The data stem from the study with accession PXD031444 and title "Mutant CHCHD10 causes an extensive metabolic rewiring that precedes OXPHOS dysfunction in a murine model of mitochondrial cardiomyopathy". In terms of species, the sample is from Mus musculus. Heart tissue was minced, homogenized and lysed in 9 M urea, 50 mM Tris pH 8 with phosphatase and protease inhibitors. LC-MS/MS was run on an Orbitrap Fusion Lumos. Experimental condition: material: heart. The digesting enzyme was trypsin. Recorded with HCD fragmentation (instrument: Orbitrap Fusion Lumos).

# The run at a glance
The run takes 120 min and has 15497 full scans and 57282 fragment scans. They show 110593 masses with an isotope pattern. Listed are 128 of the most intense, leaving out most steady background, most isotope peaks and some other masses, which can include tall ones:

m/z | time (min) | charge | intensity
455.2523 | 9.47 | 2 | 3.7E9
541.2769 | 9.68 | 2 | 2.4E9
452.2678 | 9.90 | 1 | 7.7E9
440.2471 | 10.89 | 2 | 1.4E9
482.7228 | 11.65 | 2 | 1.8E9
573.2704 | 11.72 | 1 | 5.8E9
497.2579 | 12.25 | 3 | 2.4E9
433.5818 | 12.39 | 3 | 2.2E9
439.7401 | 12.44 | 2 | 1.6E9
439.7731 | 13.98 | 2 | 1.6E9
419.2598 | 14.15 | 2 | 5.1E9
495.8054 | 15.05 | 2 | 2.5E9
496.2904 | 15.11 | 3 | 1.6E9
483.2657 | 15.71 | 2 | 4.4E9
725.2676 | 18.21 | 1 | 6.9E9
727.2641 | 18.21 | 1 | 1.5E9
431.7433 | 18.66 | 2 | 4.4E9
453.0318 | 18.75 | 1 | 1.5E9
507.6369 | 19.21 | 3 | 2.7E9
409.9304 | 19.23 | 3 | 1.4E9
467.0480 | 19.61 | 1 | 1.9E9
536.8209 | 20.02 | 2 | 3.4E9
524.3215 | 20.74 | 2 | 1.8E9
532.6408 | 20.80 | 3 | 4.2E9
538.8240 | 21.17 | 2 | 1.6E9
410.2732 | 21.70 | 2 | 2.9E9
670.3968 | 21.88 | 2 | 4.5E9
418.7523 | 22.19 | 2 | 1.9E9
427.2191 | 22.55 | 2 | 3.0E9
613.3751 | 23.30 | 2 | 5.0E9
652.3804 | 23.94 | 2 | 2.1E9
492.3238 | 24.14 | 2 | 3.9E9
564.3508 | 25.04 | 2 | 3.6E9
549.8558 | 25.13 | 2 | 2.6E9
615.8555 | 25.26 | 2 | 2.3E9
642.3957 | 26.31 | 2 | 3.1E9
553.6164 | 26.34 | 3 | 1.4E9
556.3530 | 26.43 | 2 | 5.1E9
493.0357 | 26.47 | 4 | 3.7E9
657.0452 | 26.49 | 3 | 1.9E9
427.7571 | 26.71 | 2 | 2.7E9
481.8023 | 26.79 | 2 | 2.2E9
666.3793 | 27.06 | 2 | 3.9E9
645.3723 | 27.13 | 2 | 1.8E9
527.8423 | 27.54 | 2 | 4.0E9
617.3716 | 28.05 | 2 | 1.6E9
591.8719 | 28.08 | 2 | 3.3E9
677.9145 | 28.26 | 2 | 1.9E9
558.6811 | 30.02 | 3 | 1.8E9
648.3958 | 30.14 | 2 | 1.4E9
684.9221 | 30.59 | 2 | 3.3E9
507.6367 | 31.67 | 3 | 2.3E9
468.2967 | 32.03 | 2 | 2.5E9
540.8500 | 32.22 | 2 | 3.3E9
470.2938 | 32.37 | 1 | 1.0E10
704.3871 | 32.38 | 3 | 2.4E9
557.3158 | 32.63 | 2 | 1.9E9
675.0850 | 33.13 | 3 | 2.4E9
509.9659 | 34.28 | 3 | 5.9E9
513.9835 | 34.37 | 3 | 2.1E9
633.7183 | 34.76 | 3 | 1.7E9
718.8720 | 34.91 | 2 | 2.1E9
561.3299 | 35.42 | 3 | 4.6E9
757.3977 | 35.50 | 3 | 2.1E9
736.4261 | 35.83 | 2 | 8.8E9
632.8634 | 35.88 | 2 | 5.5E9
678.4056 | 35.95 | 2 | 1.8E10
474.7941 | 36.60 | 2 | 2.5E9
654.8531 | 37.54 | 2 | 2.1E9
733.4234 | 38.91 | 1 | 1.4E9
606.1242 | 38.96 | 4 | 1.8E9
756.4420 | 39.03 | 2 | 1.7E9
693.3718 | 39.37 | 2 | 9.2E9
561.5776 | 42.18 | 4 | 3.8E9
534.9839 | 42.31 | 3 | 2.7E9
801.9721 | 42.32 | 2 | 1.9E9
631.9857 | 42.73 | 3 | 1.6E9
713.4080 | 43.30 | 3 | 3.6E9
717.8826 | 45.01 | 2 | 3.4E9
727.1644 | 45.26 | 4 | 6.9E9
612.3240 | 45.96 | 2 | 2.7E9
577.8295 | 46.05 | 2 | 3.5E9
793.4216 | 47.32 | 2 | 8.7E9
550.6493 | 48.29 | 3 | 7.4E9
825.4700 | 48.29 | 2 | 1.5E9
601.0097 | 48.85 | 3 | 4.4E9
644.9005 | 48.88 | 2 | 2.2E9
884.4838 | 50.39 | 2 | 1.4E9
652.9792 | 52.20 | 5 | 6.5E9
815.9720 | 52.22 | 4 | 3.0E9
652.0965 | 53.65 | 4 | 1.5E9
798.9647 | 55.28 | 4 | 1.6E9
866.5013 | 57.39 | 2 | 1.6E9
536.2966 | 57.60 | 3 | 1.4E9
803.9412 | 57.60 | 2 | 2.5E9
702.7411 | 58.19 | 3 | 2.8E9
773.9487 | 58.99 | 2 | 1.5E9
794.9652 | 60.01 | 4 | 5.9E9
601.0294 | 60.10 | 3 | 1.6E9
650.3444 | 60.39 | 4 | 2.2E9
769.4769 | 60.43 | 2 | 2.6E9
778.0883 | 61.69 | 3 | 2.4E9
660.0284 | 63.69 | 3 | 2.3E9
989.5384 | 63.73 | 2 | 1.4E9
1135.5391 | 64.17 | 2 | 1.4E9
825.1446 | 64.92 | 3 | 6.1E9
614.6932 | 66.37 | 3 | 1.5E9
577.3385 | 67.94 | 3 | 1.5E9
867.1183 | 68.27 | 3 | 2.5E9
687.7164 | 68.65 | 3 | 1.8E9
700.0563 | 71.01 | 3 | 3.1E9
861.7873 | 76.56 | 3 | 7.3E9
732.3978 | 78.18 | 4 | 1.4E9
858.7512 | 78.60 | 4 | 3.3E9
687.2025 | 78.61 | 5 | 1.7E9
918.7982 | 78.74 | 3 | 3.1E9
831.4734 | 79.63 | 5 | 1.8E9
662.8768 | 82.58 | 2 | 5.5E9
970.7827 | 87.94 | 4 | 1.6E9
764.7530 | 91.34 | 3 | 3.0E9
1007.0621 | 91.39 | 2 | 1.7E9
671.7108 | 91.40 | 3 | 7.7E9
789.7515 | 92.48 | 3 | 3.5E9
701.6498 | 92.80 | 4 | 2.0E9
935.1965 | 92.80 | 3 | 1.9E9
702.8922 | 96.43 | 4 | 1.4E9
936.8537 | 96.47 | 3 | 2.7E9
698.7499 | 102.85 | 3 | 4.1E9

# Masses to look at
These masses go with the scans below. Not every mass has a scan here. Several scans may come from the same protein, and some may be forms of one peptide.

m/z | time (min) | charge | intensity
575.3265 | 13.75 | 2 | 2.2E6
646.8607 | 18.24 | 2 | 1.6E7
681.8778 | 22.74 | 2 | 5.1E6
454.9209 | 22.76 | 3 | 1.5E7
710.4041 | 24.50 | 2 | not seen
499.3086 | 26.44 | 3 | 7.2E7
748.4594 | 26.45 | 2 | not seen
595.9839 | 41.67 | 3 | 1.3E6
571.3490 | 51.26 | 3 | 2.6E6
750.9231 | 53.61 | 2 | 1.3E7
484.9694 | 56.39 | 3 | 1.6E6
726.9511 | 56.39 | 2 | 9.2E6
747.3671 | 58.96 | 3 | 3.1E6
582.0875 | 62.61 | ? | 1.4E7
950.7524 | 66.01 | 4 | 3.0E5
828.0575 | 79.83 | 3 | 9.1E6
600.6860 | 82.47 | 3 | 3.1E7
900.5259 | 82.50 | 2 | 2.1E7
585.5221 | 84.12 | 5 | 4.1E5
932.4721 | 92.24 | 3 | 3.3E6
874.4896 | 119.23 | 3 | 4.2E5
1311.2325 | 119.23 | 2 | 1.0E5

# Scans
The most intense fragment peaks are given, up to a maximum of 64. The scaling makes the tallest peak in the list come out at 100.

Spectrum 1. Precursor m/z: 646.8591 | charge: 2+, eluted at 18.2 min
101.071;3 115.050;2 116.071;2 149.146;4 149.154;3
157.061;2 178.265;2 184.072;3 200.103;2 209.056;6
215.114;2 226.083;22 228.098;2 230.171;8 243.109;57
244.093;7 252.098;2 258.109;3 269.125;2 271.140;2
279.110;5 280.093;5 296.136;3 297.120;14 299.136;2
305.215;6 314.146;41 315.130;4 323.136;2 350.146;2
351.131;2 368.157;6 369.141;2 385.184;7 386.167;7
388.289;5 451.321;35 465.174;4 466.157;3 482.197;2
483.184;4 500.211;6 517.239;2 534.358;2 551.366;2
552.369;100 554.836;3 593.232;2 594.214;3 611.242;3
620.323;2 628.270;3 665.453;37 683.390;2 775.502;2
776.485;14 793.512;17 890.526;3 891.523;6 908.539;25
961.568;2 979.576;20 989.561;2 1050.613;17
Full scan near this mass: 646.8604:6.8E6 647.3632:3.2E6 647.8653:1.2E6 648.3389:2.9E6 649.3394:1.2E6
Peptide: NQAADQITK[TMTpro], secure
Assigned peaks: y1+ +K[TMTpro] at 451.32; y2+ +T at 552.37; y3+ +I at 665.45; y4+ +Q at 793.51; y5+ +D at 908.54; y6+ +A at 979.58; y7+ +A at 1050.61; b2+ +NQ at 243.11; b3+ +A at 314.15; b4+ +A at 385.18; b5+ +D at 500.21; b6+ +Q at 628.27; y2-H2O+ at 534.36; y4-H2O+ at 775.50; y4-NH3+ at 776.49; y5-H2O+ at 890.53; y6-H2O+ at 961.57; b2-NH3+ at 226.08; b3-H2O+ at 296.14; b3-NH3+ at 297.12; b4-NH3+ at 368.16; b5-H2O+ at 482.20; b5-NH3+ at 483.18; b6-NH3+ at 611.24; a2+ at 215.11; internal QA at 200.10; internal DQ at 244.09; internal AAD at 258.11; internal QAA at 271.14; internal ADQ at 315.13; internal QAAD at 386.17; Imm-Q at 101.07; cleaved tag at 305.22

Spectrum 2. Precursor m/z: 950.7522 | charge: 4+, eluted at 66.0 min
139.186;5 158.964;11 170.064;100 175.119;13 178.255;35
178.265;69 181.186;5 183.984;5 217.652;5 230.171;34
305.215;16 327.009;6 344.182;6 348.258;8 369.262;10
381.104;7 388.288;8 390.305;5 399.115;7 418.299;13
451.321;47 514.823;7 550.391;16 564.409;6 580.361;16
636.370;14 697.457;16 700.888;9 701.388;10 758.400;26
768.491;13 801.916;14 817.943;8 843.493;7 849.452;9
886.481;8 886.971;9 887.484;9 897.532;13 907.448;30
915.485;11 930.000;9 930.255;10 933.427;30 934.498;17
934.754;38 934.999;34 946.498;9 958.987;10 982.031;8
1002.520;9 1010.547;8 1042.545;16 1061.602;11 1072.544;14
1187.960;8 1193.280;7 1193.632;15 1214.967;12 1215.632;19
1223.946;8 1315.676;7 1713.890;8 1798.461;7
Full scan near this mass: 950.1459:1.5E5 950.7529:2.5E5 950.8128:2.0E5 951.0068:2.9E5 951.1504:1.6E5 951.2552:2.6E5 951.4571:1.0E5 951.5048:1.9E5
Peptide: [TMTpro]-K[TMTpro]YQNEEDSLGGSLATVC[Carbamidomethyl]DINREM[Oxidation]LK[TMTpro] selected as M+1, secure
Assigned peaks: y1+ +K[TMTpro] at 451.32; y2+ +L at 564.41; y16++ at 1042.55; b1++ +[TMTpro]-K[TMTpro] at 369.26; b3++ +YQ at 514.82; b5++ +NE at 636.37; b6++ +E at 700.89; b7++ +D at 758.40; b8++ +S at 801.92; b10++ +LG at 886.97; b11++ +G at 915.49; b12++ +S at 958.99; y1-NH3++ at 217.65; y16-CH4SO++ at 1010.55; b9-H2O++ at 849.45; prec-CH4SO++++ at 934.50; cleaved tag at 305.22; b6++ iso1 at 701.39; prec-CH4SO++++ iso1 at 934.75; prec-CH4SO++++ iso2 at 935.00

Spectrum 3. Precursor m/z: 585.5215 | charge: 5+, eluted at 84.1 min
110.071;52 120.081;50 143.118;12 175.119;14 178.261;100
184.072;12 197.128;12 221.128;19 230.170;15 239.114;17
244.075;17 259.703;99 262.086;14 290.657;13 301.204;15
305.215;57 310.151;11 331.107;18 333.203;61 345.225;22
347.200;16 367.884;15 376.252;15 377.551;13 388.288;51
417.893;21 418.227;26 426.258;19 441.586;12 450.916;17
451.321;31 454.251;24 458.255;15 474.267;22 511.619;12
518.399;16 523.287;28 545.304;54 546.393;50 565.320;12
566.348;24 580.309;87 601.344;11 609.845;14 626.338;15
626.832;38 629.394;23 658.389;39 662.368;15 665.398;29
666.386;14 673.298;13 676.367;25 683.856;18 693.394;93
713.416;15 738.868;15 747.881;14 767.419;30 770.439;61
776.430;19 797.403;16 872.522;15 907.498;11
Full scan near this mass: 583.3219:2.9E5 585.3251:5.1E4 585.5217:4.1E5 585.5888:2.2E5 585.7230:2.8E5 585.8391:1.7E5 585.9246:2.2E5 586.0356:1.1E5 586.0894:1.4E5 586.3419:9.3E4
Peptide: K[TMTpro]LTFDTHALVQDLETHGFDK[TMTpro], favoured / [TMTpro]-KLTFDTHALVQDLETHGFDK[TMTpro], outside chance
The doubt is over which residue is modified.
Assigned peaks for the first candidate: y1+ +K[TMTpro] at 451.32; y2+ +D at 566.35; y3+ +F at 713.42; y4+ +G at 770.44; y5+ +H at 907.50; y5++ at 454.25; b2+ +K[TMTpro]L at 546.39; b8++ at 609.85; b9++ +L at 666.39; y10-NH3++ at 738.87; b7-H2O++ at 565.32; a2+ at 518.40; internal THA at 310.15; Imm-H at 110.07; Imm-F at 120.08; cleaved tag at 305.22

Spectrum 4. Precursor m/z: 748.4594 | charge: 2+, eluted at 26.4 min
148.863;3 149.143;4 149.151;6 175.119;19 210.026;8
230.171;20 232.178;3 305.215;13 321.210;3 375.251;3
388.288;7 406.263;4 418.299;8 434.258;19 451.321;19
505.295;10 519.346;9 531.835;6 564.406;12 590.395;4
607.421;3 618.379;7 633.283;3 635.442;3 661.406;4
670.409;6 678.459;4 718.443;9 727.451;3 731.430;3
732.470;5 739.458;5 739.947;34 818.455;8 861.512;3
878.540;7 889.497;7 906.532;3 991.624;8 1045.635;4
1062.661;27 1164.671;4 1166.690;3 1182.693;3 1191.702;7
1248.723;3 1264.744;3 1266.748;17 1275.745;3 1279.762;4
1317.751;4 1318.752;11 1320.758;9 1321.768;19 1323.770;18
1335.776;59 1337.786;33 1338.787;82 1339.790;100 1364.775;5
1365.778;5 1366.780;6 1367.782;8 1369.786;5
Peptide: [TMTpro]-EALEAAK[TMTpro]R, secure
Assigned peaks: y1+ +R at 175.12; y2+ +K[TMTpro] at 607.42; y3+ +A at 678.46; y4++ +A at 375.25; y5+ +E at 878.54; y6+ +L at 991.62; y7+ +A at 1062.66; y7++ at 531.84; b1+ +[TMTpro]-E at 434.26; b2+ +A at 505.30; b3+ +L at 618.38; b5+ +EA at 818.46; b6+ +A at 889.50; b7++ +K[TMTpro] at 661.41; y2-NH3+ at 590.40; y4-NH3+ at 732.47; y5-NH3+ at 861.51; y7-NH3+ at 1045.64; a1+ at 406.26; prec-H2O++ at 739.46; prec-NH3++ at 739.95; cleaved tag at 305.22

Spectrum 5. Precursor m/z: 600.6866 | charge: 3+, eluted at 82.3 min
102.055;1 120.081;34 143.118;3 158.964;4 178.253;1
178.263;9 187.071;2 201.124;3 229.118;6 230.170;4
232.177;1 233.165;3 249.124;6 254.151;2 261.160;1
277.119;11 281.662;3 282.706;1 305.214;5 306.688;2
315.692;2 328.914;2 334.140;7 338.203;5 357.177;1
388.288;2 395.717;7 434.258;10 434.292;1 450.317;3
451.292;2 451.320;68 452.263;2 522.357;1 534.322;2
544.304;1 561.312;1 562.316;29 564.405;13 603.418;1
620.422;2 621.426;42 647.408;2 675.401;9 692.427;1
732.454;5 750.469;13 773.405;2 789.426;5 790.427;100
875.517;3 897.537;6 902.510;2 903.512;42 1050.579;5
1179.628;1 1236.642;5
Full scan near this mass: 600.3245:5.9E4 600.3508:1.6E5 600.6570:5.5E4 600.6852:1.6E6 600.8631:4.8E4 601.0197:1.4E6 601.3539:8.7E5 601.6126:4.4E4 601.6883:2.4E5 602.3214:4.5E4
Peptide: [TMTpro]-EQIDIFEGIK[TMTpro], secure
Assigned peaks: y1+ +K[TMTpro] at 451.32; y2+ +I at 564.41; y2++ at 282.71; y3+ +G at 621.43; y4+ +E at 750.47; y5+ +F at 897.54; b1+ +[TMTpro]-E at 434.26; b2+ +Q at 562.32; b3+ +I at 675.40; b4+ +D at 790.43; b5+ +I at 903.51; b6+ +F at 1050.58; b7+ +E at 1179.63; b8+ +G at 1236.64; y1-NH3+ at 434.29; y3-H2O+ at 603.42; y4-H2O+ at 732.45; b2-H2O+ at 544.30; b4-NH3+ at 773.41; a2+ at 534.32; a3+ at 647.41; a5+ at 875.52; internal EG at 187.07; internal ID-CO at 201.12; internal ID at 229.12; internal IF-CO at 233.17; internal FE-CO at 249.12; internal IF at 261.16; internal FE at 277.12; internal FEG at 334.14; internal QID at 357.18; Imm-E at 102.06; Imm-F at 120.08; cleaved tag at 305.21

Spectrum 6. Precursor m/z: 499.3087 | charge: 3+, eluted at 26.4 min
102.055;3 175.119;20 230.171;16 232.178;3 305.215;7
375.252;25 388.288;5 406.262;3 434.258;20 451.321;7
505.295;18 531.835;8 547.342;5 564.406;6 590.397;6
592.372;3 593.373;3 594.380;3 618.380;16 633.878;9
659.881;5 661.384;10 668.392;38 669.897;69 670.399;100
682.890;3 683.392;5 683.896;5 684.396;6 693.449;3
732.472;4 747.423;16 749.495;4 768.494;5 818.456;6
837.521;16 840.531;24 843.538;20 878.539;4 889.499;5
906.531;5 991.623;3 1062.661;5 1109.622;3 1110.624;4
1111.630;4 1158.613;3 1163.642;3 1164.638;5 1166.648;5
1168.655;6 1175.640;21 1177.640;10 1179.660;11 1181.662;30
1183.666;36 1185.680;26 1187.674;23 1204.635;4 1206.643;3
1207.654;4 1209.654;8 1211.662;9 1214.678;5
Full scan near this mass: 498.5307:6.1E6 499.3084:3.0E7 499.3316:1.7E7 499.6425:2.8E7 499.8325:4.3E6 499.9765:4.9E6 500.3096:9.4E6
The same neutral mass as scan 4, in a different charge state and at about the same time. Shared peaks include that scan's b5+, b6+, y1+, y4++, y5+, y6+, y7+ and y7++.
Peptide: [TMTpro]-EALEAAK[TMTpro]R, secure
Assigned peaks: y1+ +R at 175.12; y4+ +AAK[TMTpro] at 749.50; y4++ at 375.25; y5+ +E at 878.54; y6+ +L at 991.62; y7+ +A at 1062.66; y7++ at 531.84; b1+ +[TMTpro]-E at 434.26; b2+ +A at 505.30; b3+ +L at 618.38; b4+ +E at 747.42; b5+ +A at 818.46; b6+ +A at 889.50; y2-NH3+ at 590.40; y4-NH3+ at 732.47; a1+ at 406.26; Imm-E at 102.06; cleaved tag at 305.22

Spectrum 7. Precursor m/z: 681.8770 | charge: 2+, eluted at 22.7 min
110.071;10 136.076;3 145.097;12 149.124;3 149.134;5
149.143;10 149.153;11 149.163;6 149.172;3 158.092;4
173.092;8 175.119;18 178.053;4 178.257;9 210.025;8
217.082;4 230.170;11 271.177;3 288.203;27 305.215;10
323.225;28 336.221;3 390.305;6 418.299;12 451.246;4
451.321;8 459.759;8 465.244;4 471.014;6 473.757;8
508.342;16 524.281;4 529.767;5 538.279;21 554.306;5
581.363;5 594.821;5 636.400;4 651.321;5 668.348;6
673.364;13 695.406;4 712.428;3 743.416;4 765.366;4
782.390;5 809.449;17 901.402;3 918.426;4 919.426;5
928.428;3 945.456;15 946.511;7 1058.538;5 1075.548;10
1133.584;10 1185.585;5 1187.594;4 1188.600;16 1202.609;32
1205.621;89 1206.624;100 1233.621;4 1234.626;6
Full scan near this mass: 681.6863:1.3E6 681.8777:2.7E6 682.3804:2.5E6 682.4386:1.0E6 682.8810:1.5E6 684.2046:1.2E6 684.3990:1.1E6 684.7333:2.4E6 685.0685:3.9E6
Peptide: [TMTpro]-LYNNHEIR, secure
Assigned peaks: y1+ +R at 175.12; y2+ +I at 288.20; y4+ +HE at 554.31; y5+ +N at 668.35; y6+ +N at 782.39; y7+ +Y at 945.46; b1+ +[TMTpro]-L at 418.30; b2+ +Y at 581.36; b3+ +N at 695.41; b4+ +N at 809.45; b5+ +H at 946.51; b5++ at 473.76; b6+ +E at 1075.55; b6++ at 538.28; b7++ +I at 594.82; y1-NH3+ at 158.09; y2-NH3+ at 271.18; y5-NH3+ at 651.32; y6-NH3+ at 765.37; y7-NH3+ at 928.43; b5-NH3++ at 465.24; b6-NH3++ at 529.77; a1+ at 390.31; prec-NH3++ at 673.36; Imm-H at 110.07; Imm-Y at 136.08; cleaved tag at 305.22

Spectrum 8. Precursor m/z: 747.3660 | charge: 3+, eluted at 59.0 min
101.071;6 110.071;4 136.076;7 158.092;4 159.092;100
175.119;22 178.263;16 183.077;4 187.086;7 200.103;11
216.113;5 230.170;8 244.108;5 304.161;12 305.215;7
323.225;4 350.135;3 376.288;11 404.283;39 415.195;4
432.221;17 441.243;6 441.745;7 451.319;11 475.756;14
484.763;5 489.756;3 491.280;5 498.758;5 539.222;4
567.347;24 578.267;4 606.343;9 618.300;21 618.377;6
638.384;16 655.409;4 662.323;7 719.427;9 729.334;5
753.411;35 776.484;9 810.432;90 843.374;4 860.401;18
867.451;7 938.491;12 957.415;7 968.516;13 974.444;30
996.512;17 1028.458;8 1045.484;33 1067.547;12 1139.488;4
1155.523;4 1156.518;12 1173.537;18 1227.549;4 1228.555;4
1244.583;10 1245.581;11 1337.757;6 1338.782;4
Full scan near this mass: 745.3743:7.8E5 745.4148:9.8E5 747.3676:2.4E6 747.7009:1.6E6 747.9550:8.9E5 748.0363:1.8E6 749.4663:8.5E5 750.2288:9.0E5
Peptide: [TMTpro]-VYADGWAQANNQWQER, secure
Assigned peaks: y1+ +R at 175.12; y2+ +E at 304.16; y3+ +Q at 432.22; y4+ +W at 618.30; y6+ +NQ at 860.40; y7+ +N at 974.44; y8+ +A at 1045.48; y9+ +Q at 1173.54; y10+ +A at 1244.58; b1+ +[TMTpro]-V at 404.28; b2+ +Y at 567.35; b3+ +A at 638.38; b4+ +D at 753.41; b5+ +G at 810.43; b6+ +W at 996.51; b7+ +A at 1067.55; y1-NH3+ at 158.09; y3-NH3+ at 415.20; y5-NH3+ at 729.33; y6-NH3+ at 843.37; y7-NH3+ at 957.42; y8-NH3+ at 1028.46; y9-H2O+ at 1155.52; y9-NH3+ at 1156.52; y9-H2O++ at 578.27; y10-NH3+ at 1227.55; a1+ at 376.29; a6+ at 968.52; internal AQ at 200.10; internal GW-CO at 216.11; internal GW at 244.11; internal YAD at 350.14; Imm-Q at 101.07; Imm-Y at 136.08; Imm-W at 159.09; cleaved tag at 305.22; y10-NH3+ iso1 at 1228.56; y10+ iso1 at 1245.58

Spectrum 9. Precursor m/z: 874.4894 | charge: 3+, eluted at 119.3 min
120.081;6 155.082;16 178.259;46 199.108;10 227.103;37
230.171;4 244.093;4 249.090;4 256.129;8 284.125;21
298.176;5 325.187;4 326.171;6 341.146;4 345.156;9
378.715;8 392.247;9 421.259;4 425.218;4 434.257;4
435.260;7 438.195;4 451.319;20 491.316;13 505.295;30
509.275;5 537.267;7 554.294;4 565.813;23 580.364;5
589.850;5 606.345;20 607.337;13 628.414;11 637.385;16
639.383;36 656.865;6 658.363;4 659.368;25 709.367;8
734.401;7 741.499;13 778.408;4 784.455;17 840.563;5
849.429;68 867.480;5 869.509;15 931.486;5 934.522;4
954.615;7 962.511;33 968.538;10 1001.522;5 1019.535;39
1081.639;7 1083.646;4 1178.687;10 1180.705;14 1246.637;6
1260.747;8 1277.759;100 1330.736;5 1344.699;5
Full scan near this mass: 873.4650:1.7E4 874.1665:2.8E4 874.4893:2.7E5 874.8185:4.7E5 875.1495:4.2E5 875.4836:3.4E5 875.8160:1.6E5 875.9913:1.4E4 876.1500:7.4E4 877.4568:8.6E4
Peptide: [TMTpro]-SVDQDLGPEVPPENVLGALLRV, secure
Assigned peaks: y6+ at 628.41; y7+ +L at 741.50; y8+ +V at 840.56; y9+ +N at 954.62; y10+ +E at 1083.65; y11+ +P at 1180.71; y12+ +P at 1277.76; y12++ at 639.38; b1+ +[TMTpro]-S at 392.25; b2+ +V at 491.32; b3+ +D at 606.35; b4+ +Q at 734.40; b5+ +D at 849.43; b6+ +L at 962.51; b7+ +G at 1019.54; b10+ +PEV at 1344.70; b7-H2O+ at 1001.52; a6+ at 934.52; internal GP at 155.08; internal PE-CO at 199.11; internal PE at 227.10; internal DQ at 244.09; internal GPE at 284.13; internal PEV at 326.17; internal PEN at 341.15; internal PPENV at 537.27

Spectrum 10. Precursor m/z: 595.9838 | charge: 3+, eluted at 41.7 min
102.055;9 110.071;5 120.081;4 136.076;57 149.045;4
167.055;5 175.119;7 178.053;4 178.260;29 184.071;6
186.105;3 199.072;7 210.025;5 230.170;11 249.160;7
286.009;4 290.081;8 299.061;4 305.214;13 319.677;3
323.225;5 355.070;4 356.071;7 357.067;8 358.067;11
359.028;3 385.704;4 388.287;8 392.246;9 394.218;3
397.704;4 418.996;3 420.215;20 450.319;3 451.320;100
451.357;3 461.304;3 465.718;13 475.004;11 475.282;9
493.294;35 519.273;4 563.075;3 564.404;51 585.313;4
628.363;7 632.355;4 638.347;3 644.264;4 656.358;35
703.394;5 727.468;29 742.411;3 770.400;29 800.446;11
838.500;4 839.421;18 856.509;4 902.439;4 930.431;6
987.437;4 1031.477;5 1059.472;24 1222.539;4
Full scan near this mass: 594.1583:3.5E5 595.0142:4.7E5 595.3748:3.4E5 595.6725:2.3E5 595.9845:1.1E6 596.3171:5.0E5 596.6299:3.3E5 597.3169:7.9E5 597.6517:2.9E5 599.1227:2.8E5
Peptide: [TMTpro]-STYNC[Carbamidomethyl]EYIK[TMTpro], secure
Assigned peaks: y1+ +K[TMTpro] at 451.32; y2+ +I at 564.40; y3+ +Y at 727.47; y4+ +E at 856.51; b1+ +[TMTpro]-S at 392.25; b2+ +T at 493.29; b3+ +Y at 656.36; b4+ +N at 770.40; b5+ +C[Carbamidomethyl] at 930.43; b6+ +E at 1059.47; b7+ +Y at 1222.54; y4-H2O+ at 838.50; b2-H2O+ at 475.28; b3-H2O+ at 638.35; a3+ at 628.36; a5+ at 902.44; a6+ at 1031.48; internal C[Carbamidomethyl]E at 290.08; Imm-E at 102.06; Imm-Y at 136.08; cleaved tag at 305.21

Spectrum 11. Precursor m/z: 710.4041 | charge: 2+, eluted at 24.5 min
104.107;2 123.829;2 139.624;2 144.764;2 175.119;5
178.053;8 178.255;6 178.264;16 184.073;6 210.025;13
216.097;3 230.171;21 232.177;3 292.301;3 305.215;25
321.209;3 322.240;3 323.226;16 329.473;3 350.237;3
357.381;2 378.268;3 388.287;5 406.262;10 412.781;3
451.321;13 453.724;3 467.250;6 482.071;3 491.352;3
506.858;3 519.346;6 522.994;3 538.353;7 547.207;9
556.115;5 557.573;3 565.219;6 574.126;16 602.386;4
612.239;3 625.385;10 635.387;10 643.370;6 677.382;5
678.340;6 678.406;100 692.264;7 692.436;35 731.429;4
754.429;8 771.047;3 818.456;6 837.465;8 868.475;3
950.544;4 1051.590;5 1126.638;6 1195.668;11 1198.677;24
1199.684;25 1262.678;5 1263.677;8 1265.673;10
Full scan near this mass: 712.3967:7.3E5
Peptide: [TMTpro]-TLM[Oxidation]ESSK[TMTpro], probable
Assigned peaks: y1+ +K[TMTpro] at 451.32; y2+ +S at 538.35; y3+ +S at 625.39; y4+ +E at 754.43; b1+ +[TMTpro]-T at 406.26; b2+ +L at 519.35; y5-CH4SO+ at 837.47; y6-CH4SO+ at 950.54; b3-CH4SO+ at 602.39; b4-CH4SO+ at 731.43; b5-CH4SO+ at 818.46; a1+ at 378.27; a2+ at 491.35; prec-CH4SO++ at 678.41; cleaved tag at 305.22

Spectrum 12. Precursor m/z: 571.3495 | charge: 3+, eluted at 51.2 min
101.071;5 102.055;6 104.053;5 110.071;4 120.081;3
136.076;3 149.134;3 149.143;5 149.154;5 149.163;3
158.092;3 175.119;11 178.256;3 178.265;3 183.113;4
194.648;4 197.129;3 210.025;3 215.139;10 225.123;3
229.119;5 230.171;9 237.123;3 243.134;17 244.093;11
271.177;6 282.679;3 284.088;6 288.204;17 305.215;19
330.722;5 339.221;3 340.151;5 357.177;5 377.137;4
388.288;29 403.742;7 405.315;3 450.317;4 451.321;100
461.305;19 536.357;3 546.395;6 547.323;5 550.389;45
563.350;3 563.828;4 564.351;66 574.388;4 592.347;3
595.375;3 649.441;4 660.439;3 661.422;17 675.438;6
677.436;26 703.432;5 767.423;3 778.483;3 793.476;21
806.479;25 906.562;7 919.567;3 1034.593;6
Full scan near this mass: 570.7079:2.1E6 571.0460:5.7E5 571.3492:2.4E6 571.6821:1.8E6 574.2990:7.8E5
Peptide: MK[TMTpro]IELDQVK[TMTpro], secure
Assigned peaks: y1+ +K[TMTpro] at 451.32; y2+ +V at 550.39; y4+ +DQ at 793.48; y5+ +L at 906.56; b2+ +MK[TMTpro] at 564.35; b2++ at 282.68; b3+ +I at 677.44; b3++ at 339.22; b4+ +E at 806.48; b4++ at 403.74; b5+ +L at 919.57; b6+ +D at 1034.59; y3-H2O+ at 660.44; y3-NH3+ at 661.42; b2-NH3+ at 547.32; a2+ at 536.36; a3+ at 649.44; a4+ at 778.48; internal IE-CO at 215.14; internal IE-H2O at 225.12; internal LD at 229.12; internal IE at 243.13; internal DQ at 244.09; internal LDQ at 357.18; internal K[TMTpro]I at 546.40; internal K[TMTpro]IE at 675.44; Imm-Q at 101.07; Imm-E at 102.06; Imm-M at 104.05; cleaved tag at 305.22

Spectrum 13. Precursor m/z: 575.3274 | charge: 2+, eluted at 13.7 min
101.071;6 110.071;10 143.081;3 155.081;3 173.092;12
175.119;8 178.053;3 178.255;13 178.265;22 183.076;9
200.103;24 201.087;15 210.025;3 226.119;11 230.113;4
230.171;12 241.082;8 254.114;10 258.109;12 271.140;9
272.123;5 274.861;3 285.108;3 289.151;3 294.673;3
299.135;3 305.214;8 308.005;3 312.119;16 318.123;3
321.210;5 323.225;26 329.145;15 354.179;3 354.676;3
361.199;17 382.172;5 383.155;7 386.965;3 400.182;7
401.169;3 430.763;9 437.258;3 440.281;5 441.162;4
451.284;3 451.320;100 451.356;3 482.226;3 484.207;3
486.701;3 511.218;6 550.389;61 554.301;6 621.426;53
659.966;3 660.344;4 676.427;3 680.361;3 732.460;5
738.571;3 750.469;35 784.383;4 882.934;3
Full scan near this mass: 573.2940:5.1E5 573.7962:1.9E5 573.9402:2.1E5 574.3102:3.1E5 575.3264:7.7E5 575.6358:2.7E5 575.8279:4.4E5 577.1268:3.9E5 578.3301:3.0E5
Peptide: EAAQEAVK[TMTpro], secure
Assigned peaks: y1+ +K[TMTpro] at 451.32; y2+ +V at 550.39; y3+ +A at 621.43; y4+ +E at 750.47; b2+ +EA at 201.09; b3+ +A at 272.12; b4+ +Q at 400.18; y4-H2O+ at 732.46; y5-H2O++ at 430.76; b2-H2O+ at 183.08; b3-H2O+ at 254.11; b4-H2O+ at 382.17; b4-NH3+ at 383.16; b5-H2O+ at 511.22; a2+ at 173.09; internal AA at 143.08; internal AQ at 200.10; internal QE-CO at 230.11; internal QE at 258.11; internal AAQ at 271.14; internal AQE at 329.15; Imm-Q at 101.07; cleaved tag at 305.21

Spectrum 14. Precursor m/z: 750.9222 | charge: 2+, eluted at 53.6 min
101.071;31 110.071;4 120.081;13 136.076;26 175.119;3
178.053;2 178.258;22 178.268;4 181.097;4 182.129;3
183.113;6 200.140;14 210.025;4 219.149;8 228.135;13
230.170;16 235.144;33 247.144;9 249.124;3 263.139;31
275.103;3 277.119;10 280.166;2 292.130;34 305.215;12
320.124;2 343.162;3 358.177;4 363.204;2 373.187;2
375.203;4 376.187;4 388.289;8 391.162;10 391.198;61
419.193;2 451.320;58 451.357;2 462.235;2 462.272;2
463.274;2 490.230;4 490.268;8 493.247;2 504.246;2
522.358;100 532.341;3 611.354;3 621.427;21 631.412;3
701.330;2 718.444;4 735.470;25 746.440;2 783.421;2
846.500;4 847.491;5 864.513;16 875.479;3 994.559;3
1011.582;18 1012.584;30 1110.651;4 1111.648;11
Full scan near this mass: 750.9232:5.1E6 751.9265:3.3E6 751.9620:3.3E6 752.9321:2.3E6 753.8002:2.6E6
Peptide: VYQVFENVAK[TMTpro], secure
Assigned peaks: y1+ +K[TMTpro] at 451.32; y2+ +A at 522.36; y3+ +V at 621.43; y4+ +N at 735.47; y5+ +E at 864.51; y6+ +F at 1011.58; y7+ +V at 1110.65; b2+ +VY at 263.14; b3+ +Q at 391.20; b4+ +V at 490.27; y4-NH3+ at 718.44; y5-H2O+ at 846.50; y5-NH3+ at 847.49; y6-NH3+ at 994.56; b3-H2O+ at 373.19; a2+ at 235.14; a3+ at 363.20; a4+ at 462.27; internal QV-CO at 200.14; internal VF-CO at 219.15; internal QV at 228.14; internal VF at 247.14; internal FE-CO at 249.12; internal FE at 277.12; internal YQ at 292.13; internal ENV at 343.16; internal VFE-H2O at 358.18; internal QVF at 375.20; internal VFE at 376.19; internal FEN at 391.16; internal VFEN at 490.23; internal QVFE at 504.25; Imm-Q at 101.07; Imm-F at 120.08; Imm-Y at 136.08; cleaved tag at 305.22

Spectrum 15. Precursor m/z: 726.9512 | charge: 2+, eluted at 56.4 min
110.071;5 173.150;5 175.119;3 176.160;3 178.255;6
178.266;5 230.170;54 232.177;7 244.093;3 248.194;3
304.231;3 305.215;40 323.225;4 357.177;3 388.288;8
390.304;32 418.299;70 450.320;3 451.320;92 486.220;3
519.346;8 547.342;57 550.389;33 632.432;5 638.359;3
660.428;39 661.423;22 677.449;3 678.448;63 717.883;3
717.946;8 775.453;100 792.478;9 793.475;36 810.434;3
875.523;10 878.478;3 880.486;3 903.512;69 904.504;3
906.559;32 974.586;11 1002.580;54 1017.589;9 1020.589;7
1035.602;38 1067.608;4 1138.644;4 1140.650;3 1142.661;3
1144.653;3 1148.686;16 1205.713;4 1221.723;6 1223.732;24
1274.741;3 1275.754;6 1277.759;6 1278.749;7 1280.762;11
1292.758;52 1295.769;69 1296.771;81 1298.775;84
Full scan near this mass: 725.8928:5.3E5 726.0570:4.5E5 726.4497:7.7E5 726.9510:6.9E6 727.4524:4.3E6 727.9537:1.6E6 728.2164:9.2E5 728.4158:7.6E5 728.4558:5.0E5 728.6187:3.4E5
Relative to scan 12, the neutral mass is about 259.14 Da lighter. Shared peaks include scan 12's y1+, y2+, y4+ and y5+. Shifted by that mass: scan 12's b3+ to 418.30 (b1+ here), b4+ to 547.34 (b2+ here), b5+ to 660.43 (b3+ here), b6+ to 775.45 (b4+ here).
Peptide: [TMTpro]-IELDQVK[TMTpro], secure
Assigned peaks: y1+ +K[TMTpro] at 451.32; y2+ +V at 550.39; y3+ +Q at 678.45; y4+ +D at 793.48; y5+ +L at 906.56; y6+ +E at 1035.60; b1+ +[TMTpro]-I at 418.30; b2+ +E at 547.34; b3+ +L at 660.43; b4+ +D at 775.45; b5+ +Q at 903.51; b6+ +V at 1002.58; y3-NH3+ at 661.42; y6-H2O+ at 1017.59; a1+ at 390.30; a2+ at 519.35; a3+ at 632.43; a6+ at 974.59; prec-H2O++ at 717.95; internal DQ at 244.09; internal LDQ at 357.18; internal ELDQ at 486.22; cleaved tag at 305.22

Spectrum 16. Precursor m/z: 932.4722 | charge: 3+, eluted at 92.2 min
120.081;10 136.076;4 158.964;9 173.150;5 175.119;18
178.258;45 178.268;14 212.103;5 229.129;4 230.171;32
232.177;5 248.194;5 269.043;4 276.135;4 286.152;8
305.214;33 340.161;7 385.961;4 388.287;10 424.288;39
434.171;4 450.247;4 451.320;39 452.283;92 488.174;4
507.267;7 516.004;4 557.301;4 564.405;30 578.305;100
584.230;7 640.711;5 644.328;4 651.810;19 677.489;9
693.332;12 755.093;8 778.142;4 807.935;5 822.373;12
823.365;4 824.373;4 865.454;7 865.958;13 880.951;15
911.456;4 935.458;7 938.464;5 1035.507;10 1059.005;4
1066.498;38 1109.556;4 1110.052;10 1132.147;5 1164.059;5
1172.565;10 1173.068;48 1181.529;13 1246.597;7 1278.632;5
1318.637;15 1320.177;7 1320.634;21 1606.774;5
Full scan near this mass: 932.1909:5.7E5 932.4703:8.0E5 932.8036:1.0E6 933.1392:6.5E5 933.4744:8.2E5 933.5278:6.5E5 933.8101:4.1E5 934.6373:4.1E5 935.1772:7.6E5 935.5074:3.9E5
Peptide: [TMTpro]-FPNQEDFK[TMTpro]DMIEDAGFQR, secure
Assigned peaks: y1+ +R at 175.12; y3+ +FQ at 450.25; y4+ +G at 507.27; y5+ +A at 578.31; y6+ +D at 693.33; y7+ +E at 822.37; y8+ +I at 935.46; y9+ +M at 1066.50; y10+ +D at 1181.53; y12++ +FK[TMTpro] at 880.95; y13++ +D at 938.46; y17++ at 1172.57; b1+ +[TMTpro]-F at 452.28; b6+ at 1035.51; b8++ +FK[TMTpro] at 807.94; b9++ +D at 865.45; b13++ at 1109.56; y2-NH3+ at 286.15; y17-NH3++ at 1164.06; a1+ at 424.29; internal PN at 212.10; internal FQ at 276.14; internal PNQ at 340.16; internal PNQED at 584.23; Imm-F at 120.08; cleaved tag at 305.21; b9++ iso1 at 865.96; b13++ iso1 at 1110.05

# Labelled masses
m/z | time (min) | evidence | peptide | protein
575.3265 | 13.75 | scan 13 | EAAQEAVK[TMTpro] | Syncrip
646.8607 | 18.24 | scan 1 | NQAADQITK[TMTpro] | Suclg2
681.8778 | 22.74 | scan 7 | [TMTpro]-LYNNHEIR | Syncrip
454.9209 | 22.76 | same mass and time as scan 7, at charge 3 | [TMTpro]-LYNNHEIR | Syncrip
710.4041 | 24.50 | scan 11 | [TMTpro]-TLM[Oxidation]ESSK[TMTpro] | Ccdc90b
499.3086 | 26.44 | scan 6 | [TMTpro]-EALEAAK[TMTpro]R | Suclg2
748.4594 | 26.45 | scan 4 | [TMTpro]-EALEAAK[TMTpro]R | Suclg2
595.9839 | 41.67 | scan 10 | [TMTpro]-STYNC[Carbamidomethyl]EYIK[TMTpro] | Art1
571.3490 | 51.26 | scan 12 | MK[TMTpro]IELDQVK[TMTpro] | Ccdc90b
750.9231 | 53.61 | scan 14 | VYQVFENVAK[TMTpro] | Coq5
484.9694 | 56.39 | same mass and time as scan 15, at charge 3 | [TMTpro]-IELDQVK[TMTpro] | Ccdc90b
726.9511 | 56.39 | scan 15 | [TMTpro]-IELDQVK[TMTpro] | Ccdc90b
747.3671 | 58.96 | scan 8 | [TMTpro]-VYADGWAQANNQWQER | Art1
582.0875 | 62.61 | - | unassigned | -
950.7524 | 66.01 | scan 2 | [TMTpro]-K[TMTpro]YQNEEDSLGGSLATVC[Carbamidomethyl]DINREM[Oxidation]LK[TMTpro] selected as M+1 | Coq5
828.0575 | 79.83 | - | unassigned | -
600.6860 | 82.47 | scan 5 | [TMTpro]-EQIDIFEGIK[TMTpro] | Suclg2
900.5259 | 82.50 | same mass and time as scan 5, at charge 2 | [TMTpro]-EQIDIFEGIK[TMTpro] | Suclg2
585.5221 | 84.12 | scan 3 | K[TMTpro]LTFDTHALVQDLETHGFDK[TMTpro] (site uncertain) | Ccdc90b
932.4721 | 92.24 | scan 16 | [TMTpro]-FPNQEDFK[TMTpro]DMIEDAGFQR | Coq5
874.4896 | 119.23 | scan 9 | [TMTpro]-SVDQDLGPEVPPENVLGALLRV | Pcsk1n
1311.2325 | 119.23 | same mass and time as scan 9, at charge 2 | [TMTpro]-SVDQDLGPEVPPENVLGALLRV | Pcsk1n

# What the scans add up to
- Scans 1, 4, 5 and 6: 3 peptides of Succinate--CoA ligase [GDP-forming] subunit beta, mitochondrial (Suclg2, Q9Z2I8). These scans cover residues 68-75, 192-201 and 220-228 of its 433 residues.
- Scans 2, 14 and 16: 3 peptides of 2-methoxy-6-polyprenyl-1,4-benzoquinol methylase, mitochondrial (Coq5, Q9CXI0). These scans cover residues 68-77, 154-178 and 291-308 of its 327 residues.
- Scans 3, 11, 12 and 15: 4 peptides of Coiled-coil domain-containing protein 90B, mitochondrial (Ccdc90b, Q8C3X2). These scans cover residues 58-77, 144-152 and 222-228 of its 256 residues.
- Scans 7 and 13: 2 peptides of Heterogeneous nuclear ribonucleoprotein Q (Syncrip, Q7TMK9). These scans cover residues 214-229 of its 623 residues.
- Scans 8 and 10: 2 peptides of GPI-linked NAD(P)(+)--arginine ADP-ribosyltransferase 1 (Art1, Q60935). These scans cover residues 74-89 and 268-276 of its 325 residues.